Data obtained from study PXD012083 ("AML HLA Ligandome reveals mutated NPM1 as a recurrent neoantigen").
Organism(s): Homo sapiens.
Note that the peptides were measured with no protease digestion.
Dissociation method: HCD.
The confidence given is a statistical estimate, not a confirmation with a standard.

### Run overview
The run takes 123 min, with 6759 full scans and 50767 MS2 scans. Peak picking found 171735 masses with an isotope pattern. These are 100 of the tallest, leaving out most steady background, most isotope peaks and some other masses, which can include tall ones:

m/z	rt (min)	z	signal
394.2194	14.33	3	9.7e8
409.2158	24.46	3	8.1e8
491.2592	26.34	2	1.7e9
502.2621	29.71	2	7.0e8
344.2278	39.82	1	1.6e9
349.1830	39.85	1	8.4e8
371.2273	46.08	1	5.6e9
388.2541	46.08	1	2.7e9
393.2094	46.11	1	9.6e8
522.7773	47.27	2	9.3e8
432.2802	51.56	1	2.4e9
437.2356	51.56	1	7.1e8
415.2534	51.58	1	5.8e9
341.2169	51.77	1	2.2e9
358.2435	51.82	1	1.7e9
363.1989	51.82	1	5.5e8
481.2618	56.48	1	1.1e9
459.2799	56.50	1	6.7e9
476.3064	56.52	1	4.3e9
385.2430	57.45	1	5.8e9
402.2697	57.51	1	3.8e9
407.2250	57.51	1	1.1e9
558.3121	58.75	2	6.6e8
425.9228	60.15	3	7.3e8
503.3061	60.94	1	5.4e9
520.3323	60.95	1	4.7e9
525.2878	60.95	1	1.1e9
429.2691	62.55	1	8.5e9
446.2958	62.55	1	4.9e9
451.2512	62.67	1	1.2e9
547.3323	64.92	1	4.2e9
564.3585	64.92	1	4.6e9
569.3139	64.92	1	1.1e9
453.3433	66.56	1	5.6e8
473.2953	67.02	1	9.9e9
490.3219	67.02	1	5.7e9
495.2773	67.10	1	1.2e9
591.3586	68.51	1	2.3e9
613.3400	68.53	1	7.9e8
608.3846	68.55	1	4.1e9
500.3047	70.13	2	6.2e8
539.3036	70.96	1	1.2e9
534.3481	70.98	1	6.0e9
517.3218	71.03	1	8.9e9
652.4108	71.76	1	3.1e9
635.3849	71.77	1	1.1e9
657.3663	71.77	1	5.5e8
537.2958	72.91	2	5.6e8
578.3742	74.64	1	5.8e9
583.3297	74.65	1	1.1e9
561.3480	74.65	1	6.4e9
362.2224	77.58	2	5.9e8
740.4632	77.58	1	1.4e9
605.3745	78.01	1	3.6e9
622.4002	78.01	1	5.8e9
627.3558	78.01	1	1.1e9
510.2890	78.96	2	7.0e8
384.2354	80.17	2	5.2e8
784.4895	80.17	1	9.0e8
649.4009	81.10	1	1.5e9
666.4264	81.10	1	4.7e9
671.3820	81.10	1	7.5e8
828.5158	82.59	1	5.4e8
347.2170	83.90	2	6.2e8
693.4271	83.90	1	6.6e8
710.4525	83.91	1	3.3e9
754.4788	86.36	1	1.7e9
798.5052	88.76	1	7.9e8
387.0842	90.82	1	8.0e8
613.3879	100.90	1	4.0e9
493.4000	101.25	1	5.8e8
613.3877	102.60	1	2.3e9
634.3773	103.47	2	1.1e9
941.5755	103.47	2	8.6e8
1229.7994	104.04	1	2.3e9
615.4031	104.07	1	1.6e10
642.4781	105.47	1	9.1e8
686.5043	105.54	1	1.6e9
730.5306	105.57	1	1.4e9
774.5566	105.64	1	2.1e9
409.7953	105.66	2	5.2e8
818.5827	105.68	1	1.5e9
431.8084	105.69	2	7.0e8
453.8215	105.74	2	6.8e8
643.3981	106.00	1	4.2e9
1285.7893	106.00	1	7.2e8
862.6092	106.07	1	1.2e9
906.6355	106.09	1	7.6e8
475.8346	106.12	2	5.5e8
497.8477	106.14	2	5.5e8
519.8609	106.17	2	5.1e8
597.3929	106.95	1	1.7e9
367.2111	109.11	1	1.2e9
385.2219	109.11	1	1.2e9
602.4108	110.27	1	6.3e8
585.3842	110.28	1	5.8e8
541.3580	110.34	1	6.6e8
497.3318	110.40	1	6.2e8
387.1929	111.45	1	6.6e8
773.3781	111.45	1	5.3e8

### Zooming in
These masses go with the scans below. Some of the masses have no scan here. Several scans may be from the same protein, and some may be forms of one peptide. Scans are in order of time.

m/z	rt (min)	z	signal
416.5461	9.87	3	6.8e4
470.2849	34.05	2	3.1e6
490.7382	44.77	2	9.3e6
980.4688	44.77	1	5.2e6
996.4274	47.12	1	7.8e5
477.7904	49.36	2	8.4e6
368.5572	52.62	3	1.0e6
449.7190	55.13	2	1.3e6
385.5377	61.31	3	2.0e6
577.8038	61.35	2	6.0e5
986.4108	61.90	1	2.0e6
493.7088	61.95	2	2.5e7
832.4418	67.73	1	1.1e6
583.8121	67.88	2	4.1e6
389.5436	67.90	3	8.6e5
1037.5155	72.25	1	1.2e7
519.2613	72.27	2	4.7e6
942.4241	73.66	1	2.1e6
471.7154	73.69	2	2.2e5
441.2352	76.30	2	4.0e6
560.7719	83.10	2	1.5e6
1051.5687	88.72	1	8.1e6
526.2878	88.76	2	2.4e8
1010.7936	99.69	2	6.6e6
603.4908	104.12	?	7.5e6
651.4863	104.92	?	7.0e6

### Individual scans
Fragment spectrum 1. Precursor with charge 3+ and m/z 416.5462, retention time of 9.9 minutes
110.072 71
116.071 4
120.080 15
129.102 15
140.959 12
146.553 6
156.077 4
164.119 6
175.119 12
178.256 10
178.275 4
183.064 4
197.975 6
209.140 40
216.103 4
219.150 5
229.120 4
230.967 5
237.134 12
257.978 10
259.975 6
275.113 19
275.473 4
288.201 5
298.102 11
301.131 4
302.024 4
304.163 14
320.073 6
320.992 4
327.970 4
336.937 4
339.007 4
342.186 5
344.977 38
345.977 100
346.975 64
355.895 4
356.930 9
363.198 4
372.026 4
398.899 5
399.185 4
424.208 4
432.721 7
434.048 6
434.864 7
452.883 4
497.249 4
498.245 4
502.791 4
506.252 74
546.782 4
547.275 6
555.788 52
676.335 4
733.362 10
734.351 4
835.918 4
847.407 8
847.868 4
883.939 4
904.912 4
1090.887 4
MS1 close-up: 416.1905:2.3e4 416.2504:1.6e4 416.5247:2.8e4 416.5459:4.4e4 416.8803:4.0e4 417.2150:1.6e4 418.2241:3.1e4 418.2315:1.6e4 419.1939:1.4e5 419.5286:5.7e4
Peptide call: HVFNGSSRSTR [high, 99%]
From: Protein Jumonji (JARID2, Q92833)
Ion assignments:
110.072 71 Imm-H
116.071 4 n/a
120.080 15 Imm-F
129.102 15 n/a
140.959 12 n/a
146.553 6 n/a
156.077 4 n/a
164.119 6 n/a
175.119 12 y1
178.256 10 n/a
178.275 4 n/a
183.064 4 n/a
197.975 6 n/a
209.140 40 a2
216.103 4 n/a
219.150 5 n/a
229.120 4 n/a
230.967 5 n/a
237.134 12 b2
257.978 10 n/a
259.975 6 n/a
275.113 19 n/a
275.473 4 n/a
288.201 5 n/a
298.102 11 n/a
301.131 4 n/a
302.024 4 n/a
304.163 14 n/a
320.073 6 n/a
320.992 4 n/a
327.970 4 n/a
336.937 4 n/a
339.007 4 n/a
342.186 5 n/a
344.977 38 n/a
345.977 100 n/a
346.975 64 n/a
355.895 4 n/a
356.930 9 n/a
363.198 4 y3
372.026 4 n/a
398.899 5 n/a
399.185 4 n/a
424.208 4 y8-NH3++
432.721 7 y8++
434.048 6 n/a
434.864 7 n/a
452.883 4 n/a
497.249 4 y9-H2O++
498.245 4 b4
502.791 4 n/a
506.252 74 y9++
546.782 4 y10-H2O++
547.275 6 y10-NH3++
555.788 52 y10++
676.335 4 y6-NH3
733.362 10 y7-NH3
734.351 4 n/a
835.918 4 n/a
847.407 8 y8-NH3
847.868 4 n/a
883.939 4 n/a
904.912 4 n/a
1090.887 4 n/a

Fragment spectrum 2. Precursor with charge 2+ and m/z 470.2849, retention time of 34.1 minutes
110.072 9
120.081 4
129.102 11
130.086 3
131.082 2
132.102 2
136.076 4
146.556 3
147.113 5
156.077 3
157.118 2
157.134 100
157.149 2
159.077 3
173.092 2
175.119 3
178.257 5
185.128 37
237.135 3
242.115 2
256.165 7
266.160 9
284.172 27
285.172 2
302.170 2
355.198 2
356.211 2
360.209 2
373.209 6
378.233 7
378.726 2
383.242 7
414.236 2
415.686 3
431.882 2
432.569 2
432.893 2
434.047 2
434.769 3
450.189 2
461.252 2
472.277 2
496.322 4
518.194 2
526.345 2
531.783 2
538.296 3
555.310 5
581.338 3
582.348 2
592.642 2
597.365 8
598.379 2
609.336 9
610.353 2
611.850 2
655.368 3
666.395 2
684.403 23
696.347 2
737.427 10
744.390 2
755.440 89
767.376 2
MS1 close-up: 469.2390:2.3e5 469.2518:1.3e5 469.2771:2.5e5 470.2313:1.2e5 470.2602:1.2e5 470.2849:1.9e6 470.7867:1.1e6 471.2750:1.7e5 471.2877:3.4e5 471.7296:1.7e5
Peptide call: AIASTLVHK [high, 99%]
From: Poly(A) polymerase alpha (PAPOLA, P51003)
Ion assignments:
110.072 9 Imm-H
120.081 4 n/a
129.102 11 y1-H2O
130.086 3 y1-NH3
131.082 2 int AS-CO
132.102 2 n/a
136.076 4 n/a
146.556 3 n/a
147.113 5 y1
156.077 3 n/a
157.118 2 n/a
157.134 100 a2
157.149 2 n/a
159.077 3 int AS
173.092 2 n/a
175.119 3 n/a
178.257 5 n/a
185.128 37 b2
237.135 3 int VH
242.115 2 n/a
256.165 7 b3
266.160 9 y2-H2O
284.172 27 y2
285.172 2 n/a
302.170 2 int STL
355.198 2 n/a
356.211 2 n/a
360.209 2 n/a
373.209 6 int IAST
378.233 7 n/a
378.726 2 n/a
383.242 7 y3
414.236 2 n/a
415.686 3 n/a
431.882 2 n/a
432.569 2 n/a
432.893 2 n/a
434.047 2 n/a
434.769 3 y8++
450.189 2 n/a
461.252 2 n/a
472.277 2 n/a
496.322 4 y4
518.194 2 n/a
526.345 2 n/a
531.783 2 n/a
538.296 3 n/a
555.310 5 n/a
581.338 3 n/a
582.348 2 n/a
592.642 2 n/a
597.365 8 y5
598.379 2 n/a
609.336 9 n/a
610.353 2 n/a
611.850 2 n/a
655.368 3 n/a
666.395 2 y6-H2O
684.403 23 y6
696.347 2 n/a
737.427 10 y7-H2O
744.390 2 n/a
755.440 89 y7
767.376 2 n/a

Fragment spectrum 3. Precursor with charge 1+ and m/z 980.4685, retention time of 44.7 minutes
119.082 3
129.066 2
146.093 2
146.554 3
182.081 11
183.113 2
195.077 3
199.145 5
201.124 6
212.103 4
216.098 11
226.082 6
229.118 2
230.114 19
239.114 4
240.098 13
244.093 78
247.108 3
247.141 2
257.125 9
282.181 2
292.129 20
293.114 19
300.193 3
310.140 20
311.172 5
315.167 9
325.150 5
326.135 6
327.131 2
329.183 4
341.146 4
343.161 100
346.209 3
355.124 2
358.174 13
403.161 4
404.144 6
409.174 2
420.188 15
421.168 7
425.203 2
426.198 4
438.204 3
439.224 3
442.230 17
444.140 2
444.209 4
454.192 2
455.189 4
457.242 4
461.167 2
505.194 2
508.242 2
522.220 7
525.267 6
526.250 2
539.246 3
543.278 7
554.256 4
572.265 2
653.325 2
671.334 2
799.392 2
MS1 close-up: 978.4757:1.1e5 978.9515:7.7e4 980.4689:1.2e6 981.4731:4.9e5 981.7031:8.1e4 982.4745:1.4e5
Peptide call: NEVVTQQY [high, 99%]
From: Nardilysin (NRDC, O43847)
Ion assignments:
119.082 3 n/a
129.066 2 n/a
146.093 2 n/a
146.554 3 n/a
182.081 11 y1
183.113 2 int VT-H2O
195.077 3 n/a
199.145 5 int VV
201.124 6 int VT
212.103 4 int TQ-H2O
216.098 11 a2
226.082 6 n/a
229.118 2 int EV
230.114 19 int TQ
239.114 4 n/a
240.098 13 n/a
244.093 78 b2
247.108 3 n/a
247.141 2 n/a
257.125 9 int QQ
282.181 2 int VVT-H2O
292.129 20 y2-H2O
293.114 19 n/a
300.193 3 int VVT
310.140 20 y2
311.172 5 int VTQ-H2O
315.167 9 a3
325.150 5 n/a
326.135 6 n/a
327.131 2 n/a
329.183 4 int VTQ
341.146 4 n/a
343.161 100 b3
346.209 3 n/a
355.124 2 n/a
358.174 13 int TQQ
403.161 4 n/a
404.144 6 n/a
409.174 2 n/a
420.188 15 y3-H2O
421.168 7 n/a
425.203 2 b4-NH3
426.198 4 n/a
438.204 3 n/a
439.224 3 n/a
442.230 17 b4
444.140 2 n/a
444.209 4 n/a
454.192 2 n/a
455.189 4 n/a
457.242 4 int VTQQ
461.167 2 n/a
505.194 2 n/a
508.242 2 n/a
522.220 7 y4-NH3
525.267 6 b5-H2O
526.250 2 b5-NH3
539.246 3 y4
543.278 7 b5
554.256 4 n/a
572.265 2 n/a
653.325 2 b6-H2O
671.334 2 b6
799.392 2 b7

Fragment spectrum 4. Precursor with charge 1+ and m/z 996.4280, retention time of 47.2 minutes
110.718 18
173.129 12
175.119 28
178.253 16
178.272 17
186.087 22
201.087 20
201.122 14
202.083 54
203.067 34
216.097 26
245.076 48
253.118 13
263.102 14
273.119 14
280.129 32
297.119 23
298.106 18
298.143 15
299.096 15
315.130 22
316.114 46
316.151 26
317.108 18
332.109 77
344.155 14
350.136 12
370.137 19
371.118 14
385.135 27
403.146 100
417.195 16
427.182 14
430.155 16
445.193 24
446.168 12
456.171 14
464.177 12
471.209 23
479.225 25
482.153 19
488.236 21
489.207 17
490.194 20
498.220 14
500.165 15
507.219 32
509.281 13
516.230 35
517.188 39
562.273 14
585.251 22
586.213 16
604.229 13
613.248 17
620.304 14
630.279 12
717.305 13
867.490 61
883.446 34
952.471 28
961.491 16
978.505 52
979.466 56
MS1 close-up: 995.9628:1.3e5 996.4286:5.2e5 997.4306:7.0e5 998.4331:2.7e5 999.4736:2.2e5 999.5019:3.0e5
Peptide call: ISDEANSNF [fairly high, 90%]
From: Protein ITPRID2 (ITPRID2, P28290)
Ion assignments:
110.718 18 n/a
173.129 12 a2
175.119 28 n/a
178.253 16 n/a
178.272 17 n/a
186.087 22 n/a
201.087 20 n/a
201.122 14 b2
202.083 54 n/a
203.067 34 n/a
216.097 26 n/a
245.076 48 n/a
253.118 13 n/a
263.102 14 n/a
273.119 14 n/a
280.129 32 y2
297.119 23 n/a
298.106 18 n/a
298.143 15 n/a
299.096 15 n/a
315.130 22 n/a
316.114 46 n/a
316.151 26 b3
317.108 18 n/a
332.109 77 n/a
344.155 14 n/a
350.136 12 n/a
370.137 19 n/a
371.118 14 n/a
385.135 27 n/a
403.146 100 n/a
417.195 16 a4
427.182 14 b4-H2O
430.155 16 n/a
445.193 24 b4
446.168 12 n/a
456.171 14 n/a
464.177 12 y4-NH3
471.209 23 n/a
479.225 25 n/a
482.153 19 n/a
488.236 21 a5
489.207 17 n/a
490.194 20 n/a
498.220 14 b5-H2O
500.165 15 n/a
507.219 32 n/a
509.281 13 n/a
516.230 35 b5
517.188 39 n/a
562.273 14 n/a
585.251 22 n/a
586.213 16 n/a
604.229 13 n/a
613.248 17 b6-NH3
620.304 14 n/a
630.279 12 b6
717.305 13 b7
867.490 61 n/a
883.446 34 n/a
952.471 28 n/a
961.491 16 n/a
978.505 52 n/a
979.466 56 n/a

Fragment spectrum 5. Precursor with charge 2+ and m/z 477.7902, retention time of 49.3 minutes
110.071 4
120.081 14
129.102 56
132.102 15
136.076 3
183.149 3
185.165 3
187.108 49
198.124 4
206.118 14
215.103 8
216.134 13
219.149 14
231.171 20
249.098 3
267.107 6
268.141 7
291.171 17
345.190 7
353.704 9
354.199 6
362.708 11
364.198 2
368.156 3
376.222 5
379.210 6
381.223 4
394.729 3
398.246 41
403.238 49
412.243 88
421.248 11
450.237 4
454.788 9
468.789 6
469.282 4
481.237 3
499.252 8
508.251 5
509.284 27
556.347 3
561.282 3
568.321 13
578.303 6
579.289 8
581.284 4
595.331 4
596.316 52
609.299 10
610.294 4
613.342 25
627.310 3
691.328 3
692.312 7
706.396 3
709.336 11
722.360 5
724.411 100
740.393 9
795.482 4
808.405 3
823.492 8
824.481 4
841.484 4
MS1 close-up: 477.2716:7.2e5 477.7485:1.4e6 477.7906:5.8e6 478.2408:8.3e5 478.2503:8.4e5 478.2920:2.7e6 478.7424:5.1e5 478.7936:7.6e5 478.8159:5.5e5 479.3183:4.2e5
Peptide call: [Gln->pyro-Glu]-QRLQSKVL [high, 99%]
From: Eukaryotic peptide chain release factor subunit 1 (ETF1, P62495)
Ion assignments:
110.071 4 n/a
120.081 14 n/a
129.102 56 n/a
132.102 15 y1
136.076 3 n/a
183.149 3 n/a
185.165 3 n/a
187.108 49 n/a
198.124 4 int SK-H2O
206.118 14 n/a
215.103 8 n/a
216.134 13 int SK
219.149 14 n/a
231.171 20 y2
249.098 3 n/a
267.107 6 n/a
268.141 7 b2
291.171 17 n/a
345.190 7 n/a
353.704 9 b6-H2O++
354.199 6 b6-NH3++
362.708 11 b6++
364.198 2 b3-NH3
368.156 3 n/a
376.222 5 n/a
379.210 6 n/a
381.223 4 b3
394.729 3 n/a
398.246 41 n/a
403.238 49 b7-H2O++
412.243 88 b7++
421.248 11 n/a
450.237 4 n/a
454.788 9 n/a
468.789 6 precursor-H2O++
469.282 4 precursor-NH3++
481.237 3 n/a
499.252 8 n/a
508.251 5 n/a
509.284 27 b4
556.347 3 y5-H2O
561.282 3 n/a
568.321 13 a5
578.303 6 b5-H2O
579.289 8 b5-NH3
581.284 4 n/a
595.331 4 n/a
596.316 52 b5
609.299 10 n/a
610.294 4 n/a
613.342 25 n/a
627.310 3 n/a
691.328 3 n/a
692.312 7 n/a
706.396 3 b6-H2O
709.336 11 n/a
722.360 5 n/a
724.411 100 b6
740.393 9 n/a
795.482 4 n/a
808.405 3 n/a
823.492 8 n/a
824.481 4 n/a
841.484 4 n/a

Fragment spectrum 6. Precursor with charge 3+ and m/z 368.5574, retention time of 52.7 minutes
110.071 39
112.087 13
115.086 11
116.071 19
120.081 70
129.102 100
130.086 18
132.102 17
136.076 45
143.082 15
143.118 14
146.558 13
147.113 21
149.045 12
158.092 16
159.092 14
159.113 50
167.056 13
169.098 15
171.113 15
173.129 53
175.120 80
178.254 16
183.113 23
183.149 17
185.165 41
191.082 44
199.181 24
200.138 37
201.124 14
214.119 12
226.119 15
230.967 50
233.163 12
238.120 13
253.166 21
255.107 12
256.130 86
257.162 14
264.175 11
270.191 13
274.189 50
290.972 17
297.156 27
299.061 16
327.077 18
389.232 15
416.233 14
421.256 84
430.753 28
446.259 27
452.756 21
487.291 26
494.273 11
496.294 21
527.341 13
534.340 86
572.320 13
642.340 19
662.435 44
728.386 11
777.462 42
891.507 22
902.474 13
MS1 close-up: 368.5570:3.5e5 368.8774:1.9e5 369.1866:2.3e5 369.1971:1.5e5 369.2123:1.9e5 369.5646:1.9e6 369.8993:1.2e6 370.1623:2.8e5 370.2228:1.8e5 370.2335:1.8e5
Peptide call: IVNDKLFVR [high, 99%]
From: Nuclear RNA export factor 3 (NXF3, Q9H4D5)
Ion assignments:
110.071 39 n/a
112.087 13 Imm-R-NH3
115.086 11 n/a
116.071 19 n/a
120.081 70 Imm-F
129.102 100 n/a
130.086 18 n/a
132.102 17 n/a
136.076 45 n/a
143.082 15 n/a
143.118 14 n/a
146.558 13 n/a
147.113 21 n/a
149.045 12 n/a
158.092 16 y1-NH3
159.092 14 n/a
159.113 50 n/a
167.056 13 n/a
169.098 15 n/a
171.113 15 n/a
173.129 53 n/a
175.120 80 y1
178.254 16 n/a
183.113 23 n/a
183.149 17 n/a
185.165 41 a2
191.082 44 n/a
199.181 24 n/a
200.138 37 n/a
201.124 14 n/a
214.119 12 n/a
226.119 15 n/a
230.967 50 n/a
233.163 12 n/a
238.120 13 n/a
253.166 21 n/a
255.107 12 n/a
256.130 86 n/a
257.162 14 y2-NH3
264.175 11 n/a
270.191 13 n/a
274.189 50 y2
290.972 17 n/a
297.156 27 n/a
299.061 16 n/a
327.077 18 n/a
389.232 15 y6++
416.233 14 n/a
421.256 84 y3
430.753 28 n/a
446.259 27 y7++
452.756 21 n/a
487.291 26 n/a
494.273 11 n/a
496.294 21 n/a
527.341 13 n/a
534.340 86 y4
572.320 13 n/a
642.340 19 n/a
662.435 44 y5
728.386 11 n/a
777.462 42 y6
891.507 22 y7
902.474 13 n/a

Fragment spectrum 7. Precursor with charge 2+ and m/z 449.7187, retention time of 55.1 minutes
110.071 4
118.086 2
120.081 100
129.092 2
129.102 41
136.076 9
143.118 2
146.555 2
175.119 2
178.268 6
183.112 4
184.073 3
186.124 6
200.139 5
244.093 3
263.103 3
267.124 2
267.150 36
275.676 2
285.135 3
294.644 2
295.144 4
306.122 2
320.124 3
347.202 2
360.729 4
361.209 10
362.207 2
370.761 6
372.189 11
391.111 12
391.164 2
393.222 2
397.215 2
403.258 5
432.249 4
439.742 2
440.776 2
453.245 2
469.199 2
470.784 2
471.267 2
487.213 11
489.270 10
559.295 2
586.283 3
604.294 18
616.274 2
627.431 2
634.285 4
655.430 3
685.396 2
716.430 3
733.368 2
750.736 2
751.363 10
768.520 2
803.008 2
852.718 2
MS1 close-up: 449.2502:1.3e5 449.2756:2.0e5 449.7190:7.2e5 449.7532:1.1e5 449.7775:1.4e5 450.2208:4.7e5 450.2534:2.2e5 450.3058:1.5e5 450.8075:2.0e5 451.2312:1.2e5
Peptide call: FFDGAKDV [high, 98%]
From: Zinc finger protein 217 (ZNF217, O75362)
Ion assignments:
110.071 4 n/a
118.086 2 y1
120.081 100 Imm-F
129.092 2 n/a
129.102 41 n/a
136.076 9 n/a
143.118 2 n/a
146.555 2 n/a
175.119 2 n/a
178.268 6 n/a
183.112 4 n/a
184.073 3 n/a
186.124 6 n/a
200.139 5 int AK
244.093 3 int DGA
263.103 3 int FD
267.124 2 n/a
267.150 36 a2
275.676 2 n/a
285.135 3 n/a
294.644 2 n/a
295.144 4 b2
306.122 2 n/a
320.124 3 int FDG
347.202 2 n/a
360.729 4 n/a
361.209 10 y3
362.207 2 n/a
370.761 6 n/a
372.189 11 int DGAK
391.111 12 n/a
391.164 2 int FDGA
393.222 2 n/a
397.215 2 n/a
403.258 5 n/a
432.249 4 y4
439.742 2 n/a
440.776 2 n/a
453.245 2 n/a
469.199 2 n/a
470.784 2 n/a
471.267 2 n/a
487.213 11 n/a
489.270 10 y5
559.295 2 n/a
586.283 3 y6-H2O
604.294 18 y6
616.274 2 n/a
627.431 2 n/a
634.285 4 n/a
655.430 3 n/a
685.396 2 n/a
716.430 3 n/a
733.368 2 n/a
750.736 2 n/a
751.363 10 y7
768.520 2 n/a
803.008 2 n/a
852.718 2 n/a

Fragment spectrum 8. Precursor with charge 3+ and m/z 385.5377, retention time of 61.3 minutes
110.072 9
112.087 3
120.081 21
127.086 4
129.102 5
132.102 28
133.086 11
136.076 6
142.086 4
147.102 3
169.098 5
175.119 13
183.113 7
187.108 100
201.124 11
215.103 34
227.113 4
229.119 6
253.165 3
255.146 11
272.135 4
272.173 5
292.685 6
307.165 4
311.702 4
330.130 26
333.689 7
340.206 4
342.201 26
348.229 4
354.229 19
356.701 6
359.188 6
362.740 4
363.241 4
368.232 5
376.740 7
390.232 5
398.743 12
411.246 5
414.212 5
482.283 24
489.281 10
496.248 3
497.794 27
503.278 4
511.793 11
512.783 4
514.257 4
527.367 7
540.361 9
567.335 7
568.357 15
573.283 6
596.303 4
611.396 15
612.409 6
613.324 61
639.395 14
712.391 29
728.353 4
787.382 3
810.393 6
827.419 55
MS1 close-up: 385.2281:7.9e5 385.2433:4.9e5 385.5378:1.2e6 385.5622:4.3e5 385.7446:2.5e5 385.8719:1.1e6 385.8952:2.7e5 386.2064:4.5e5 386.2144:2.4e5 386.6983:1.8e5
Peptide call: IDVDVMARHV [high, 99%]
From: Dephospho-CoA kinase domain-containing protein (DCAKD, Q8WVC6)
Ion assignments:
110.072 9 Imm-H
112.087 3 Imm-R-NH3
120.081 21 n/a
127.086 4 n/a
129.102 5 n/a
132.102 28 n/a
133.086 11 n/a
136.076 6 n/a
142.086 4 n/a
147.102 3 n/a
169.098 5 n/a
175.119 13 n/a
183.113 7 n/a
187.108 100 n/a
201.124 11 a2
215.103 34 n/a
227.113 4 n/a
229.119 6 b2
253.165 3 n/a
255.146 11 y2
272.135 4 n/a
272.173 5 n/a
292.685 6 n/a
307.165 4 y5++
311.702 4 n/a
330.130 26 int DVD
333.689 7 n/a
340.206 4 n/a
342.201 26 n/a
348.229 4 n/a
354.229 19 n/a
356.701 6 y6++
359.188 6 int MAR
362.740 4 n/a
363.241 4 n/a
368.232 5 n/a
376.740 7 n/a
390.232 5 n/a
398.743 12 n/a
411.246 5 y3
414.212 5 y7++
482.283 24 y4
489.281 10 n/a
496.248 3 int MARH
497.794 27 n/a
503.278 4 n/a
511.793 11 n/a
512.783 4 n/a
514.257 4 n/a
527.367 7 n/a
540.361 9 n/a
567.335 7 n/a
568.357 15 n/a
573.283 6 n/a
596.303 4 y5-NH3
611.396 15 n/a
612.409 6 n/a
613.324 61 y5
639.395 14 n/a
712.391 29 y6
728.353 4 n/a
787.382 3 n/a
810.393 6 y7-NH3
827.419 55 y7

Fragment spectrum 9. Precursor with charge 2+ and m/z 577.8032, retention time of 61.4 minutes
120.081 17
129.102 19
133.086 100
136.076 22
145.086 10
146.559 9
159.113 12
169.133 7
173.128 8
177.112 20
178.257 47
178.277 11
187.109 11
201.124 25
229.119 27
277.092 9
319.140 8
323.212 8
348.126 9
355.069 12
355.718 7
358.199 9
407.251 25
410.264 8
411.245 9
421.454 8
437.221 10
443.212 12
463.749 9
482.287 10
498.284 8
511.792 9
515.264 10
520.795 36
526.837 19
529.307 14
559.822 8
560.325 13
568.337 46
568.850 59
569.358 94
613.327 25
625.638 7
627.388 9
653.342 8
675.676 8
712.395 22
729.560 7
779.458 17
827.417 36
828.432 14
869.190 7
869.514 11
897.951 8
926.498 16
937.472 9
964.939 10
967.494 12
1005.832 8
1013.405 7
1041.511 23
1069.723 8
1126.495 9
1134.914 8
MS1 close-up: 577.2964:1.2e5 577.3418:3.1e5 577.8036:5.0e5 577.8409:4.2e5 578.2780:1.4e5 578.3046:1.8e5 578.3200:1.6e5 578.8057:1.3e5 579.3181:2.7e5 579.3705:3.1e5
The same neutral mass as scan 8, at another charge and at about the same time. Shared peaks include scan 8's b2, y3, y4, y5, y6 and y7.
Peptide call: IDVDVMARHV [high, 99%]
From: Dephospho-CoA kinase domain-containing protein (DCAKD, Q8WVC6)
Ion assignments:
120.081 17 n/a
129.102 19 n/a
133.086 100 n/a
136.076 22 n/a
145.086 10 n/a
146.559 9 n/a
159.113 12 n/a
169.133 7 n/a
173.128 8 n/a
177.112 20 n/a
178.257 47 n/a
178.277 11 n/a
187.109 11 n/a
201.124 25 a2
229.119 27 b2
277.092 9 n/a
319.140 8 n/a
323.212 8 n/a
348.126 9 n/a
355.069 12 n/a
355.718 7 n/a
358.199 9 n/a
407.251 25 n/a
410.264 8 n/a
411.245 9 y3
421.454 8 n/a
437.221 10 n/a
443.212 12 b4
463.749 9 y8++
482.287 10 y4
498.284 8 n/a
511.792 9 n/a
515.264 10 n/a
520.795 36 n/a
526.837 19 n/a
529.307 14 n/a
559.822 8 n/a
560.325 13 n/a
568.337 46 n/a
568.850 59 n/a
569.358 94 n/a
613.327 25 y5
625.638 7 n/a
627.388 9 n/a
653.342 8 n/a
675.676 8 n/a
712.395 22 y6
729.560 7 n/a
779.458 17 n/a
827.417 36 y7
828.432 14 n/a
869.190 7 n/a
869.514 11 n/a
897.951 8 n/a
926.498 16 y8
937.472 9 n/a
964.939 10 n/a
967.494 12 n/a
1005.832 8 n/a
1013.405 7 n/a
1041.511 23 y9
1069.723 8 n/a
1126.495 9 n/a
1134.914 8 n/a

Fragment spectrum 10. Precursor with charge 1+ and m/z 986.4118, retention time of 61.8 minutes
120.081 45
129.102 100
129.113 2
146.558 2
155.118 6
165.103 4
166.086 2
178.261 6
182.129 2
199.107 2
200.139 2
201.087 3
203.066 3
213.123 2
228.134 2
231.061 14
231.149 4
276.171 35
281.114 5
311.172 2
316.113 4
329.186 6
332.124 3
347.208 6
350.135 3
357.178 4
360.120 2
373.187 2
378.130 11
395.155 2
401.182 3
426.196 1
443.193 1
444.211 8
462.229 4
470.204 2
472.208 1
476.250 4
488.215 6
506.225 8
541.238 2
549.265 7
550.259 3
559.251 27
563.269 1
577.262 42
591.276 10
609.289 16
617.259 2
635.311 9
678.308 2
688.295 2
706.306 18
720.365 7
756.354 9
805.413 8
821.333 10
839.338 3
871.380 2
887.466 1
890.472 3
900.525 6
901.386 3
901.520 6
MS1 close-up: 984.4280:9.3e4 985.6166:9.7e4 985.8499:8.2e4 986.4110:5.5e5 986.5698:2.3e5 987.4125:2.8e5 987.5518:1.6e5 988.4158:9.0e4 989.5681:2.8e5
Peptide call: DDFKAEDF [high, 99%]
From: Thymidylate synthase (TYMS, P04818)
Ion assignments:
120.081 45 Imm-F
129.102 100 n/a
129.113 2 n/a
146.558 2 n/a
155.118 6 n/a
165.103 4 n/a
166.086 2 y1
178.261 6 n/a
182.129 2 n/a
199.107 2 n/a
200.139 2 int KA
201.087 3 int AE
203.066 3 a2
213.123 2 n/a
228.134 2 n/a
231.061 14 b2
231.149 4 n/a
276.171 35 int FK
281.114 5 y2
311.172 2 n/a
316.113 4 int AED
329.186 6 n/a
332.124 3 n/a
347.208 6 int FKA
350.135 3 a3
357.178 4 n/a
360.120 2 n/a
373.187 2 n/a
378.130 11 b3
395.155 2 n/a
401.182 3 n/a
426.196 1 n/a
443.193 1 n/a
444.211 8 int KAED
462.229 4 n/a
470.204 2 n/a
472.208 1 n/a
476.250 4 int FKAE
488.215 6 b4-H2O
506.225 8 b4
541.238 2 n/a
549.265 7 a5
550.259 3 n/a
559.251 27 b5-H2O
563.269 1 n/a
577.262 42 b5
591.276 10 y5-H2O
609.289 16 y5
617.259 2 n/a
635.311 9 n/a
678.308 2 a6
688.295 2 b6-H2O
706.306 18 b6
720.365 7 n/a
756.354 9 y6
805.413 8 n/a
821.333 10 b7
839.338 3 n/a
871.380 2 y7
887.466 1 n/a
890.472 3 n/a
900.525 6 n/a
901.386 3 n/a
901.520 6 n/a

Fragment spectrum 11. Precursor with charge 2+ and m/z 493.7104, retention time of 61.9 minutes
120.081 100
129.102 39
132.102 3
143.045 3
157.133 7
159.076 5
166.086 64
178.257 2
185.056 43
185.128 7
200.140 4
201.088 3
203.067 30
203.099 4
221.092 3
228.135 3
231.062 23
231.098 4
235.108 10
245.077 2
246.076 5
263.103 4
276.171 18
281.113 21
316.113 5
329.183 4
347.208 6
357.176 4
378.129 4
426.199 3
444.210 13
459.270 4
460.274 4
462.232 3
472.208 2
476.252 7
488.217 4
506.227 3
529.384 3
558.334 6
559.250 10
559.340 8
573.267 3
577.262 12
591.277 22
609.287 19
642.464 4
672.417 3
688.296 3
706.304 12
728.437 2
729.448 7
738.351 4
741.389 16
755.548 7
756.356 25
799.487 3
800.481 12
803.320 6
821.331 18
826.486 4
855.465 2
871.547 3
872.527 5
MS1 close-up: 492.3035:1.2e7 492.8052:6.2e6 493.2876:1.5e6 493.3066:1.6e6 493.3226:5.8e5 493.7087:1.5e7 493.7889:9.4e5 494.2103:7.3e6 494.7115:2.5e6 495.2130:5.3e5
Same neutral mass as scan 10, at another charge and at about the same time. Recurring here: scan 10's b4, b5, b6, b7, y1, y2, y5 and y6.
Peptide call: DDFKAEDF [high, 99%]
From: Thymidylate synthase (TYMS, P04818)
Ion assignments:
120.081 100 Imm-F
129.102 39 n/a
132.102 3 n/a
143.045 3 n/a
157.133 7 n/a
159.076 5 n/a
166.086 64 y1
178.257 2 n/a
185.056 43 n/a
185.128 7 n/a
200.140 4 int KA
201.088 3 int AE
203.067 30 a2
203.099 4 n/a
221.092 3 n/a
228.135 3 n/a
231.062 23 b2
231.098 4 n/a
235.108 10 n/a
245.077 2 int ED
246.076 5 n/a
263.103 4 y2-H2O
276.171 18 int FK
281.113 21 y2
316.113 5 int AED
329.183 4 int KAE
347.208 6 int FKA
357.176 4 n/a
378.129 4 b3
426.199 3 n/a
444.210 13 int KAED
459.270 4 n/a
460.274 4 n/a
462.232 3 int DFKA
472.208 2 n/a
476.252 7 int FKAE
488.217 4 b4-H2O
506.227 3 b4
529.384 3 n/a
558.334 6 n/a
559.250 10 b5-H2O
559.340 8 n/a
573.267 3 n/a
577.262 12 b5
591.277 22 y5-H2O
609.287 19 y5
642.464 4 n/a
672.417 3 n/a
688.296 3 b6-H2O
706.304 12 b6
728.437 2 n/a
729.448 7 n/a
738.351 4 y6-H2O
741.389 16 n/a
755.548 7 n/a
756.356 25 y6
799.487 3 n/a
800.481 12 n/a
803.320 6 b7-H2O
821.331 18 b7
826.486 4 n/a
855.465 2 n/a
871.547 3 n/a
872.527 5 n/a

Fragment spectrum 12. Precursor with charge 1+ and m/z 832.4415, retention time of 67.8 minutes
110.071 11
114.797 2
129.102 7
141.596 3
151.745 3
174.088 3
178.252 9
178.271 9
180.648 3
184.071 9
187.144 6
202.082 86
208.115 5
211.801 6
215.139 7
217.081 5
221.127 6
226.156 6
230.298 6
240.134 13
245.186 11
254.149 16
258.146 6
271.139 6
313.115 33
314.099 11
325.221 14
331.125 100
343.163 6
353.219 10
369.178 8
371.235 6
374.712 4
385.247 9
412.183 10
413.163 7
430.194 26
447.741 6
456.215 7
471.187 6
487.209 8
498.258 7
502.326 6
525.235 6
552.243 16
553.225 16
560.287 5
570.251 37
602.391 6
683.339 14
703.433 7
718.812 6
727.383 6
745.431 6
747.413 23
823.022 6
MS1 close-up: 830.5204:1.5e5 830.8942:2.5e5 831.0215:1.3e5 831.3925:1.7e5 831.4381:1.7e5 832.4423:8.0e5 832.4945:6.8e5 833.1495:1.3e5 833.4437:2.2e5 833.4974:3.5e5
Peptide call: NSEVGTIL [high, 98%]
From: Guanine nucleotide-binding protein-like 3-like protein (GNL3L, Q9NVN8)
Ion assignments:
110.071 11 n/a
114.797 2 n/a
129.102 7 n/a
141.596 3 n/a
151.745 3 n/a
174.088 3 a2
178.252 9 n/a
178.271 9 n/a
180.648 3 n/a
184.071 9 n/a
187.144 6 int TI-CO
202.082 86 b2
208.115 5 n/a
211.801 6 n/a
215.139 7 int TI
217.081 5 int SE
221.127 6 n/a
226.156 6 n/a
230.298 6 n/a
240.134 13 int VGT-H2O
245.186 11 y2
254.149 16 n/a
258.146 6 int VGT
271.139 6 n/a
313.115 33 n/a
314.099 11 n/a
325.221 14 n/a
331.125 100 b3
343.163 6 n/a
353.219 10 n/a
369.178 8 n/a
371.235 6 n/a
374.712 4 n/a
385.247 9 y4-H2O
412.183 10 b4-H2O
413.163 7 b4-NH3
430.194 26 b4
447.741 6 n/a
456.215 7 n/a
471.187 6 n/a
487.209 8 n/a
498.258 7 n/a
502.326 6 y5
525.235 6 n/a
552.243 16 n/a
553.225 16 n/a
560.287 5 n/a
570.251 37 b6-H2O
602.391 6 n/a
683.339 14 b7-H2O
703.433 7 n/a
718.812 6 n/a
727.383 6 n/a
745.431 6 n/a
747.413 23 n/a
823.022 6 n/a

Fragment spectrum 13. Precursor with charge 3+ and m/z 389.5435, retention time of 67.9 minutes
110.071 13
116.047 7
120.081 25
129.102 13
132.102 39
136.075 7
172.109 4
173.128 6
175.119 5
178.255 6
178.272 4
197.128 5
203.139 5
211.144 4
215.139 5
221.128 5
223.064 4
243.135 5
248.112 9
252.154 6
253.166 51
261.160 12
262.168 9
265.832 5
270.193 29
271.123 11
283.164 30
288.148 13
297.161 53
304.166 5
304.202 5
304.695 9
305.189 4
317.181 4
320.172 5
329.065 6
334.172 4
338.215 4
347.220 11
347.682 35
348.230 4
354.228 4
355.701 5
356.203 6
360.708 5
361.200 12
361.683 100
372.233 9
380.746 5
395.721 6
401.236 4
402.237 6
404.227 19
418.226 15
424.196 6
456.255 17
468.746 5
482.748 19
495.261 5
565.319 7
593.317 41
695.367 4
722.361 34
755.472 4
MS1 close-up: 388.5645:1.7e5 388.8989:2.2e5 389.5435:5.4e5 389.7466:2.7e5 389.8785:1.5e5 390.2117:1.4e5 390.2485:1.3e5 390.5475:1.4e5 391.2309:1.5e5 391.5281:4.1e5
Peptide call: DRLAHEIEAL [high, 99%]
From: Nardilysin (NRDC, O43847)
Ion assignments:
110.071 13 Imm-H
116.047 7 n/a
120.081 25 n/a
129.102 13 n/a
132.102 39 y1
136.075 7 n/a
172.109 4 n/a
173.128 6 n/a
175.119 5 n/a
178.255 6 n/a
178.272 4 n/a
197.128 5 n/a
203.139 5 y2
211.144 4 n/a
215.139 5 int EI-CO
221.128 5 n/a
223.064 4 n/a
243.135 5 int EI
248.112 9 n/a
252.154 6 n/a
253.166 51 n/a
261.160 12 n/a
262.168 9 n/a
265.832 5 n/a
270.193 29 int RL
271.123 11 n/a
283.164 30 n/a
288.148 13 n/a
297.161 53 b5++
304.166 5 n/a
304.202 5 n/a
304.695 9 n/a
305.189 4 n/a
317.181 4 n/a
320.172 5 n/a
329.065 6 n/a
334.172 4 n/a
338.215 4 n/a
347.220 11 n/a
347.682 35 n/a
348.230 4 n/a
354.228 4 n/a
355.701 5 n/a
356.203 6 n/a
360.708 5 n/a
361.200 12 n/a
361.683 100 b6++
372.233 9 n/a
380.746 5 n/a
395.721 6 n/a
401.236 4 n/a
402.237 6 n/a
404.227 19 n/a
418.226 15 b7++
424.196 6 n/a
456.255 17 b4
468.746 5 n/a
482.748 19 b8++
495.261 5 n/a
565.319 7 a5
593.317 41 b5
695.367 4 n/a
722.361 34 b6
755.472 4 n/a

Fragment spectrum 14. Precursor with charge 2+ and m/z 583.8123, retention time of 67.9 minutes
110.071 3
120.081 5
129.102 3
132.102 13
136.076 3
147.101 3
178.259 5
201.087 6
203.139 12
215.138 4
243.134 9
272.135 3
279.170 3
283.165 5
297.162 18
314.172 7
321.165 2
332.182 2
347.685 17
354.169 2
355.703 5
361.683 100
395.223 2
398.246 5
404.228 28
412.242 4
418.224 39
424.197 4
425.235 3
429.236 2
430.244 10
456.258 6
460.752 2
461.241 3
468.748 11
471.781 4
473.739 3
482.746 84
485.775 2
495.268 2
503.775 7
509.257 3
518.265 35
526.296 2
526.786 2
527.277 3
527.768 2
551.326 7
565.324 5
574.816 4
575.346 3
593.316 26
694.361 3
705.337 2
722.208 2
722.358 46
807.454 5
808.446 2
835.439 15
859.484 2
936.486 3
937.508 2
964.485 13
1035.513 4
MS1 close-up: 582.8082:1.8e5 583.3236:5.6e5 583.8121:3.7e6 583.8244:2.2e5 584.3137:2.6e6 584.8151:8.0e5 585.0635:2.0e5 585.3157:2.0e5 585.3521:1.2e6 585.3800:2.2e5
Same neutral mass as scan 13, at another charge and at about the same time. Recurring here: scan 13's b5, b5++, b6, b6++, b7++, b8++, y1 and y2.
Peptide call: DRLAHEIEAL [high, 99%]
From: Nardilysin (NRDC, O43847)
Ion assignments:
110.071 3 Imm-H
120.081 5 n/a
129.102 3 n/a
132.102 13 y1
136.076 3 n/a
147.101 3 n/a
178.259 5 n/a
201.087 6 int EA
203.139 12 y2
215.138 4 int EI-CO
243.134 9 int EI
272.135 3 b2
279.170 3 n/a
283.165 5 n/a
297.162 18 b5++
314.172 7 y3-H2O
321.165 2 n/a
332.182 2 y3
347.685 17 n/a
354.169 2 n/a
355.703 5 n/a
361.683 100 b6++
395.223 2 n/a
398.246 5 n/a
404.228 28 n/a
412.242 4 n/a
418.224 39 b7++
424.197 4 n/a
425.235 3 n/a
429.236 2 n/a
430.244 10 n/a
456.258 6 b4
460.752 2 n/a
461.241 3 n/a
468.748 11 n/a
471.781 4 n/a
473.739 3 b8-H2O++
482.746 84 b8++
485.775 2 n/a
495.268 2 n/a
503.775 7 n/a
509.257 3 b9-H2O++
518.265 35 b9++
526.296 2 y9++
526.786 2 n/a
527.277 3 n/a
527.768 2 n/a
551.326 7 n/a
565.324 5 a5
574.816 4 n/a
575.346 3 n/a
593.316 26 b5
694.361 3 a6
705.337 2 b6-NH3
722.208 2 n/a
722.358 46 b6
807.454 5 n/a
808.446 2 n/a
835.439 15 b7
859.484 2 n/a
936.486 3 a8
937.508 2 n/a
964.485 13 b8
1035.513 4 b9

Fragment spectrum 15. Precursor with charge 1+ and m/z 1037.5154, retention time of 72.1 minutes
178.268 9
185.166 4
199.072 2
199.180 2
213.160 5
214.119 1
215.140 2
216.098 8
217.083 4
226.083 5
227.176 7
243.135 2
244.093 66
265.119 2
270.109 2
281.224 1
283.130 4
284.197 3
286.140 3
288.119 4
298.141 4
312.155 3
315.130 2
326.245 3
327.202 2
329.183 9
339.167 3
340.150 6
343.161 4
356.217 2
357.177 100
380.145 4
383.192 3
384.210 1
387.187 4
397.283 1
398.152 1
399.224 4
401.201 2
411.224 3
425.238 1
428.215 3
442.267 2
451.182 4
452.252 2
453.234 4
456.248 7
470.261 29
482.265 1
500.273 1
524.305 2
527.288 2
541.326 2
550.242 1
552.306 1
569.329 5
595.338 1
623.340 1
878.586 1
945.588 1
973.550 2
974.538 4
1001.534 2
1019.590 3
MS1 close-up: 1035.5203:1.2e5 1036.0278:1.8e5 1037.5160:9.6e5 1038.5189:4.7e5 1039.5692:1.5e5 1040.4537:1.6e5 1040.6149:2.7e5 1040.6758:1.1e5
Peptide call: NEILVADTY [high, 99%]
From: DNA endonuclease RBBP8 (RBBP8, Q99708)
Ion assignments:
178.268 9 n/a
185.166 4 int LV-CO
199.072 2 int DT-H2O
199.180 2 int IL-CO
213.160 5 int LV
214.119 1 n/a
215.140 2 int EI-CO
216.098 8 a2
217.083 4 int DT
226.083 5 n/a
227.176 7 int IL
243.135 2 int EI
244.093 66 b2
265.119 2 y2-H2O
270.109 2 int ADT-H2O
281.224 1 n/a
283.130 4 y2
284.197 3 int LVA
286.140 3 int VAD
288.119 4 int ADT
298.141 4 n/a
312.155 3 n/a
315.130 2 n/a
326.245 3 int ILV
327.202 2 n/a
329.183 9 a3
339.167 3 n/a
340.150 6 n/a
343.161 4 n/a
356.217 2 int EIL
357.177 100 b3
380.145 4 y3-H2O
383.192 3 n/a
384.210 1 n/a
387.187 4 int VADT
397.283 1 int ILVA
398.152 1 y3
399.224 4 int LVAD
401.201 2 n/a
411.224 3 n/a
425.238 1 n/a
428.215 3 n/a
442.267 2 a4
451.182 4 y4-H2O
452.252 2 b4-H2O
453.234 4 b4-NH3
456.248 7 n/a
470.261 29 b4
482.265 1 n/a
500.273 1 n/a
524.305 2 n/a
527.288 2 n/a
541.326 2 n/a
550.242 1 n/a
552.306 1 b5-NH3
569.329 5 b5
595.338 1 n/a
623.340 1 b6-NH3
878.586 1 n/a
945.588 1 n/a
973.550 2 n/a
974.538 4 n/a
1001.534 2 n/a
1019.590 3 n/a

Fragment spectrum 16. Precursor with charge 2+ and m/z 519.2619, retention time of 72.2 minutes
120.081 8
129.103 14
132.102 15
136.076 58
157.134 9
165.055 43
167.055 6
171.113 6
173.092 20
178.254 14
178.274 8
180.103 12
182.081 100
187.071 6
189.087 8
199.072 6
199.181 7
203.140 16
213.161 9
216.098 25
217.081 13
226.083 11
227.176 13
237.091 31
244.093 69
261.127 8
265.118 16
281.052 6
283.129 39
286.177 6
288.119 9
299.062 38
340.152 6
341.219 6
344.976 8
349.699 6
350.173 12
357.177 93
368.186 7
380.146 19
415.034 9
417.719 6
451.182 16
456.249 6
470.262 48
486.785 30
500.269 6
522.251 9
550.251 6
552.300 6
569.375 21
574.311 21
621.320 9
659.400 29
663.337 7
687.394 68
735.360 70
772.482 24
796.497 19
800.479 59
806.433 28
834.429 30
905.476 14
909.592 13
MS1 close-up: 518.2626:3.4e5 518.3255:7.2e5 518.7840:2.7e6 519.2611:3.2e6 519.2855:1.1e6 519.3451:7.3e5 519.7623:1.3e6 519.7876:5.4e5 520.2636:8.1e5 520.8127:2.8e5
Same neutral mass as scan 15, at another charge and at about the same time. The peaks in common include that scan's b2, b3, b4 and y2.
Peptide call: NEILVADTY [high, 99%]
From: DNA endonuclease RBBP8 (RBBP8, Q99708)
Ion assignments:
120.081 8 n/a
129.103 14 n/a
132.102 15 n/a
136.076 58 Imm-Y
157.134 9 n/a
165.055 43 n/a
167.055 6 n/a
171.113 6 n/a
173.092 20 n/a
178.254 14 n/a
178.274 8 n/a
180.103 12 n/a
182.081 100 y1
187.071 6 n/a
189.087 8 n/a
199.072 6 n/a
199.181 7 n/a
203.140 16 n/a
213.161 9 n/a
216.098 25 a2
217.081 13 n/a
226.083 11 b2-H2O
227.176 13 n/a
237.091 31 n/a
244.093 69 b2
261.127 8 n/a
265.118 16 y2-H2O
281.052 6 n/a
283.129 39 y2
286.177 6 n/a
288.119 9 int ADT
299.062 38 n/a
340.152 6 b3-NH3
341.219 6 n/a
344.976 8 n/a
349.699 6 n/a
350.173 12 n/a
357.177 93 b3
368.186 7 n/a
380.146 19 y3-H2O
415.034 9 n/a
417.719 6 n/a
451.182 16 y4-H2O
456.249 6 n/a
470.262 48 b4
486.785 30 n/a
500.269 6 n/a
522.251 9 n/a
550.251 6 y5-H2O
552.300 6 b5-NH3
569.375 21 n/a
574.311 21 n/a
621.320 9 n/a
659.400 29 n/a
663.337 7 y6-H2O
687.394 68 n/a
735.360 70 n/a
772.482 24 n/a
796.497 19 n/a
800.479 59 n/a
806.433 28 n/a
834.429 30 n/a
905.476 14 n/a
909.592 13 n/a

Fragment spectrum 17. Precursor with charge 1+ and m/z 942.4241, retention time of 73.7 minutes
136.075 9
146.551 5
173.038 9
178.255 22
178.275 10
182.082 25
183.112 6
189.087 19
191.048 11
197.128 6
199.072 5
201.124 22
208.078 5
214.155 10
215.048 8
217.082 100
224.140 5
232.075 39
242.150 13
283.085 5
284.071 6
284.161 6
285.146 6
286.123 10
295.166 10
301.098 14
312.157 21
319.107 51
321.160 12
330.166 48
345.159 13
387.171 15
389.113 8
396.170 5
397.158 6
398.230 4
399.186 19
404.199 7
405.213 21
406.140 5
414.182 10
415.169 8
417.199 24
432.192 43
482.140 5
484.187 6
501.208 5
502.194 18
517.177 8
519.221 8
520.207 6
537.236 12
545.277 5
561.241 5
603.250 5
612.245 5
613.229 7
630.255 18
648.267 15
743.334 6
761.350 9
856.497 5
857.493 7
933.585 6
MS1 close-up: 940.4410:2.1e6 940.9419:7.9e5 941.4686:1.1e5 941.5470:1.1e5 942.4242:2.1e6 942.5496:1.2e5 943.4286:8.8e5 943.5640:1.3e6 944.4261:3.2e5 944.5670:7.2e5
Peptide call: SELSCQLY [high, 99%]
From: Thymidylate synthase (TYMS, P04818)
Ion assignments:
136.075 9 Imm-Y
146.551 5 n/a
173.038 9 n/a
178.255 22 n/a
178.275 10 n/a
182.082 25 y1
183.112 6 n/a
189.087 19 a2
191.048 11 n/a
197.128 6 n/a
199.072 5 n/a
201.124 22 n/a
208.078 5 n/a
214.155 10 n/a
215.048 8 n/a
217.082 100 b2
224.140 5 n/a
232.075 39 n/a
242.150 13 n/a
283.085 5 n/a
284.071 6 n/a
284.161 6 n/a
285.146 6 n/a
286.123 10 n/a
295.166 10 y2
301.098 14 int SCQ-H2O
312.157 21 n/a
319.107 51 int SCQ
321.160 12 n/a
330.166 48 b3
345.159 13 int CQL
387.171 15 n/a
389.113 8 n/a
396.170 5 n/a
397.158 6 n/a
398.230 4 n/a
399.186 19 b4-H2O
404.199 7 n/a
405.213 21 y3-H2O
406.140 5 n/a
414.182 10 n/a
415.169 8 n/a
417.199 24 b4
432.192 43 int LSCQ
482.140 5 n/a
484.187 6 n/a
501.208 5 n/a
502.194 18 b5-H2O
517.177 8 n/a
519.221 8 n/a
520.207 6 b5
537.236 12 n/a
545.277 5 n/a
561.241 5 n/a
603.250 5 n/a
612.245 5 n/a
613.229 7 n/a
630.255 18 b6-H2O
648.267 15 b6
743.334 6 b7-H2O
761.350 9 b7
856.497 5 n/a
857.493 7 n/a
933.585 6 n/a

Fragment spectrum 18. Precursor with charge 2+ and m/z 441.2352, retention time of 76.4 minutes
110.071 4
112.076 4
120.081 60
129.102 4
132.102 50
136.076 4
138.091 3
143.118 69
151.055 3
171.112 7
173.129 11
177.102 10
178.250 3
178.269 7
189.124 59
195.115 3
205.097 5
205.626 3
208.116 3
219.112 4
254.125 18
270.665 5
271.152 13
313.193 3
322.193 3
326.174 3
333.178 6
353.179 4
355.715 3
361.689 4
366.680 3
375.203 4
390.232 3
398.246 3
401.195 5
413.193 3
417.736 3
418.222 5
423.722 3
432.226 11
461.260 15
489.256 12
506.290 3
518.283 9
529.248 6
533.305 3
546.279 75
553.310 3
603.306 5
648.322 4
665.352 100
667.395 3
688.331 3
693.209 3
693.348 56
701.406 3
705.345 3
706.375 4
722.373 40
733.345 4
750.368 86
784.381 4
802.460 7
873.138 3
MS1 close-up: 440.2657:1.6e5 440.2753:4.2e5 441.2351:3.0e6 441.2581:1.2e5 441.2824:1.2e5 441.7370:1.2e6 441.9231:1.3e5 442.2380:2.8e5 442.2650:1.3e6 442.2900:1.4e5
Peptide call: NRFAGFGI [high, 99%]
From: Mitochondrial outer membrane protein SLC25A46 (SLC25A46, Q96AG3)
Ion assignments:
110.071 4 n/a
112.076 4 n/a
120.081 60 Imm-F
129.102 4 n/a
132.102 50 y1
136.076 4 n/a
138.091 3 n/a
143.118 69 n/a
151.055 3 n/a
171.112 7 y2-H2O
173.129 11 n/a
177.102 10 int GF-CO
178.250 3 n/a
178.269 7 n/a
189.124 59 y2
195.115 3 n/a
205.097 5 int GF
205.626 3 n/a
208.116 3 n/a
219.112 4 int FA
254.125 18 b2-NH3
270.665 5 n/a
271.152 13 b2
313.193 3 n/a
322.193 3 n/a
326.174 3 n/a
333.178 6 n/a
353.179 4 n/a
355.715 3 n/a
361.689 4 n/a
366.680 3 b7-H2O++
375.203 4 y4-H2O
390.232 3 n/a
398.246 3 n/a
401.195 5 b3-NH3
413.193 3 n/a
417.736 3 n/a
418.222 5 b3
423.722 3 n/a
432.226 11 precursor-H2O++
461.260 15 a4
489.256 12 b4
506.290 3 n/a
518.283 9 a5
529.248 6 b5-NH3
533.305 3 n/a
546.279 75 b5
553.310 3 n/a
603.306 5 n/a
648.322 4 n/a
665.352 100 a6
667.395 3 n/a
688.331 3 n/a
693.209 3 n/a
693.348 56 b6
701.406 3 n/a
705.345 3 n/a
706.375 4 n/a
722.373 40 a7
733.345 4 b7-NH3
750.368 86 b7
784.381 4 n/a
802.460 7 n/a
873.138 3 n/a

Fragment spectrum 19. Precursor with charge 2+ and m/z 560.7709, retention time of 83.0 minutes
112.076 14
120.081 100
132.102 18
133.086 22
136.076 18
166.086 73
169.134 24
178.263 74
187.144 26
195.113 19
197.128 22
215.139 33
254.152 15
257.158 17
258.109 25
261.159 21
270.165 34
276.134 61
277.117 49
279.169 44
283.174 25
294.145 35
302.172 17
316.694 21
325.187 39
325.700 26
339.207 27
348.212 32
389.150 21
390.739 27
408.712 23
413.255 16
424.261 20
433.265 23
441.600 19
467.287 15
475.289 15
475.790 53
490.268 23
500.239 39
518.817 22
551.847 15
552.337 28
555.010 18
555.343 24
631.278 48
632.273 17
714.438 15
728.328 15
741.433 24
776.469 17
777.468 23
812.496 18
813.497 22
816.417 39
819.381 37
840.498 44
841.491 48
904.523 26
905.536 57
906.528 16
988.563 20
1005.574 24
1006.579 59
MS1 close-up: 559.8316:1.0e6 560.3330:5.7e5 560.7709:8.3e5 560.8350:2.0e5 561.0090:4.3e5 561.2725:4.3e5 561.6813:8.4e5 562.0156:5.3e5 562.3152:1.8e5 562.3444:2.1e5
Peptide call: LEQEMPVQF [high, 99%]
From: Nardilysin (NRDC, O43847)
Ion assignments:
112.076 14 n/a
120.081 100 Imm-F
132.102 18 n/a
133.086 22 n/a
136.076 18 n/a
166.086 73 y1
169.134 24 n/a
178.263 74 n/a
187.144 26 n/a
195.113 19 n/a
197.128 22 n/a
215.139 33 a2
254.152 15 n/a
257.158 17 n/a
258.109 25 n/a
261.159 21 n/a
270.165 34 n/a
276.134 61 y2-H2O
277.117 49 y2-NH3
279.169 44 n/a
283.174 25 n/a
294.145 35 y2
302.172 17 n/a
316.694 21 n/a
325.187 39 int PVQ
325.700 26 n/a
339.207 27 n/a
348.212 32 n/a
389.150 21 int QEM
390.739 27 n/a
408.712 23 n/a
413.255 16 n/a
424.261 20 n/a
433.265 23 n/a
441.600 19 n/a
467.287 15 n/a
475.289 15 n/a
475.790 53 n/a
490.268 23 y4
500.239 39 b4
518.817 22 n/a
551.847 15 n/a
552.337 28 n/a
555.010 18 n/a
555.343 24 n/a
631.278 48 b5
632.273 17 n/a
714.438 15 n/a
728.328 15 b6
741.433 24 n/a
776.469 17 n/a
777.468 23 n/a
812.496 18 n/a
813.497 22 n/a
816.417 39 n/a
819.381 37 n/a
840.498 44 n/a
841.491 48 n/a
904.523 26 n/a
905.536 57 n/a
906.528 16 n/a
988.563 20 n/a
1005.574 24 n/a
1006.579 59 n/a

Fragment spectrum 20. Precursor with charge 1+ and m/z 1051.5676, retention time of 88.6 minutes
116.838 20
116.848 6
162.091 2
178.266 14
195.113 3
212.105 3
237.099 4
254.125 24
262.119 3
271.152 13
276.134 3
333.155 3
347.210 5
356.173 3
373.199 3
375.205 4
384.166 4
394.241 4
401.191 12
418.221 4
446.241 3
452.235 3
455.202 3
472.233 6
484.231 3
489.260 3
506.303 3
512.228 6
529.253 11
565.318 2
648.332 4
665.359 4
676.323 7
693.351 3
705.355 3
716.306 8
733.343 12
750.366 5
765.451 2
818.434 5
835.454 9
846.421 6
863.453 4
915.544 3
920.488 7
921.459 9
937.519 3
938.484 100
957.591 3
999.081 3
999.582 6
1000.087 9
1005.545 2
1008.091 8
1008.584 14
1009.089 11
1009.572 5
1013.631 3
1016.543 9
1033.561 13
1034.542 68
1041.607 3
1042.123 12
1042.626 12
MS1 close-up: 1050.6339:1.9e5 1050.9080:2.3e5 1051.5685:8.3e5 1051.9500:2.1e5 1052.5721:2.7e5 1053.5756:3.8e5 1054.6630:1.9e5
Against scan 18, this peptide measures about 170.10 Da heavier. Shared peaks include that scan's b2, b3, b4, b6 and b7.
Peptide call: NRFAGFGIGL [high, 99%]
From: Mitochondrial outer membrane protein SLC25A46 (SLC25A46, Q96AG3)
Ion assignments:
116.838 20 n/a
116.848 6 n/a
162.091 2 n/a
178.266 14 n/a
195.113 3 n/a
212.105 3 n/a
237.099 4 n/a
254.125 24 n/a
262.119 3 int GFG
271.152 13 b2
276.134 3 int FAG
333.155 3 int AGFG
347.210 5 n/a
356.173 3 n/a
373.199 3 n/a
375.205 4 int GFGI
384.166 4 n/a
394.241 4 n/a
401.191 12 n/a
418.221 4 b3
446.241 3 n/a
452.235 3 n/a
455.202 3 n/a
472.233 6 n/a
484.231 3 n/a
489.260 3 b4
506.303 3 y5
512.228 6 n/a
529.253 11 b5-NH3
565.318 2 n/a
648.332 4 n/a
665.359 4 n/a
676.323 7 b6-NH3
693.351 3 b6
705.355 3 n/a
716.306 8 n/a
733.343 12 b7-NH3
750.366 5 b7
765.451 2 n/a
818.434 5 n/a
835.454 9 n/a
846.421 6 b8-NH3
863.453 4 b8
915.544 3 n/a
920.488 7 b9
921.459 9 n/a
937.519 3 y9
938.484 100 n/a
957.591 3 n/a
999.081 3 n/a
999.582 6 n/a
1000.087 9 n/a
1005.545 2 n/a
1008.091 8 n/a
1008.584 14 n/a
1009.089 11 n/a
1009.572 5 n/a
1013.631 3 n/a
1016.543 9 n/a
1033.561 13 precursor-H2O
1034.542 68 precursor-NH3
1041.607 3 n/a
1042.123 12 n/a
1042.626 12 n/a

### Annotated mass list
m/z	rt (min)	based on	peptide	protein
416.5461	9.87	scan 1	HVFNGSSRSTR	JARID2
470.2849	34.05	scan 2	AIASTLVHK	PAPOLA
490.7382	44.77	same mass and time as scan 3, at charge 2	NEVVTQQY	NRDC
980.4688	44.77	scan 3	NEVVTQQY	NRDC
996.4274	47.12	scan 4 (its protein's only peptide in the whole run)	ISDEANSNF	ITPRID2 (rests on one peptide)
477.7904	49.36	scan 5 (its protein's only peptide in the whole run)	[Gln->pyro-Glu]-QRLQSKVL	ETF1 (rests on one peptide)
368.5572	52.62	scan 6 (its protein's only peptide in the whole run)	IVNDKLFVR	NXF3 (rests on one peptide)
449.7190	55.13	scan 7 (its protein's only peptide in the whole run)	FFDGAKDV	ZNF217 (rests on one peptide)
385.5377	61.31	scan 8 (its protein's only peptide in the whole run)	IDVDVMARHV	DCAKD (rests on one peptide)
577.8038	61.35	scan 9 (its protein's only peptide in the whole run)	IDVDVMARHV	DCAKD (rests on one peptide)
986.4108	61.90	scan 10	DDFKAEDF	TYMS
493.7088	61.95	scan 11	DDFKAEDF	TYMS
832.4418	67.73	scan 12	NSEVGTIL	GNL3L
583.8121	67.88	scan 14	DRLAHEIEAL	NRDC
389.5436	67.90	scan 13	DRLAHEIEAL	NRDC
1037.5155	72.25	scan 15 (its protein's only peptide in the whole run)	NEILVADTY	RBBP8 (rests on one peptide)
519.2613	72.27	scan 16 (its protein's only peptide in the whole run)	NEILVADTY	RBBP8 (rests on one peptide)
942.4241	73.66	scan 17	SELSCQLY	TYMS
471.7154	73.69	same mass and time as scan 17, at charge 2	SELSCQLY	TYMS
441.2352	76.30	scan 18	NRFAGFGI	SLC25A46
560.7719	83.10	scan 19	LEQEMPVQF	NRDC
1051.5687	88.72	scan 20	NRFAGFGIGL	SLC25A46
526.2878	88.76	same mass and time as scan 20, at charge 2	NRFAGFGIGL	SLC25A46
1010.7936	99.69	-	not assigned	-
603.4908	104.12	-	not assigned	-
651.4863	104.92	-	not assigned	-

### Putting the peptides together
- Scans 3, 13, 14 and 19: 3 peptides of Nardilysin (NRDC, O43847). These scans cover residues 886-894, 1041-1048 and 1051-1060 of its 1151 residues.
- Scans 10, 11 and 17: 2 peptides of Thymidylate synthase (TYMS, P04818). These scans cover residues 206-213 and 289-296 of its 313 residues.
- Scans 18 and 20: 2 peptides of Mitochondrial outer membrane protein SLC25A46 (SLC25A46, Q96AG3). These scans cover residues 98-107 of its 418 residues.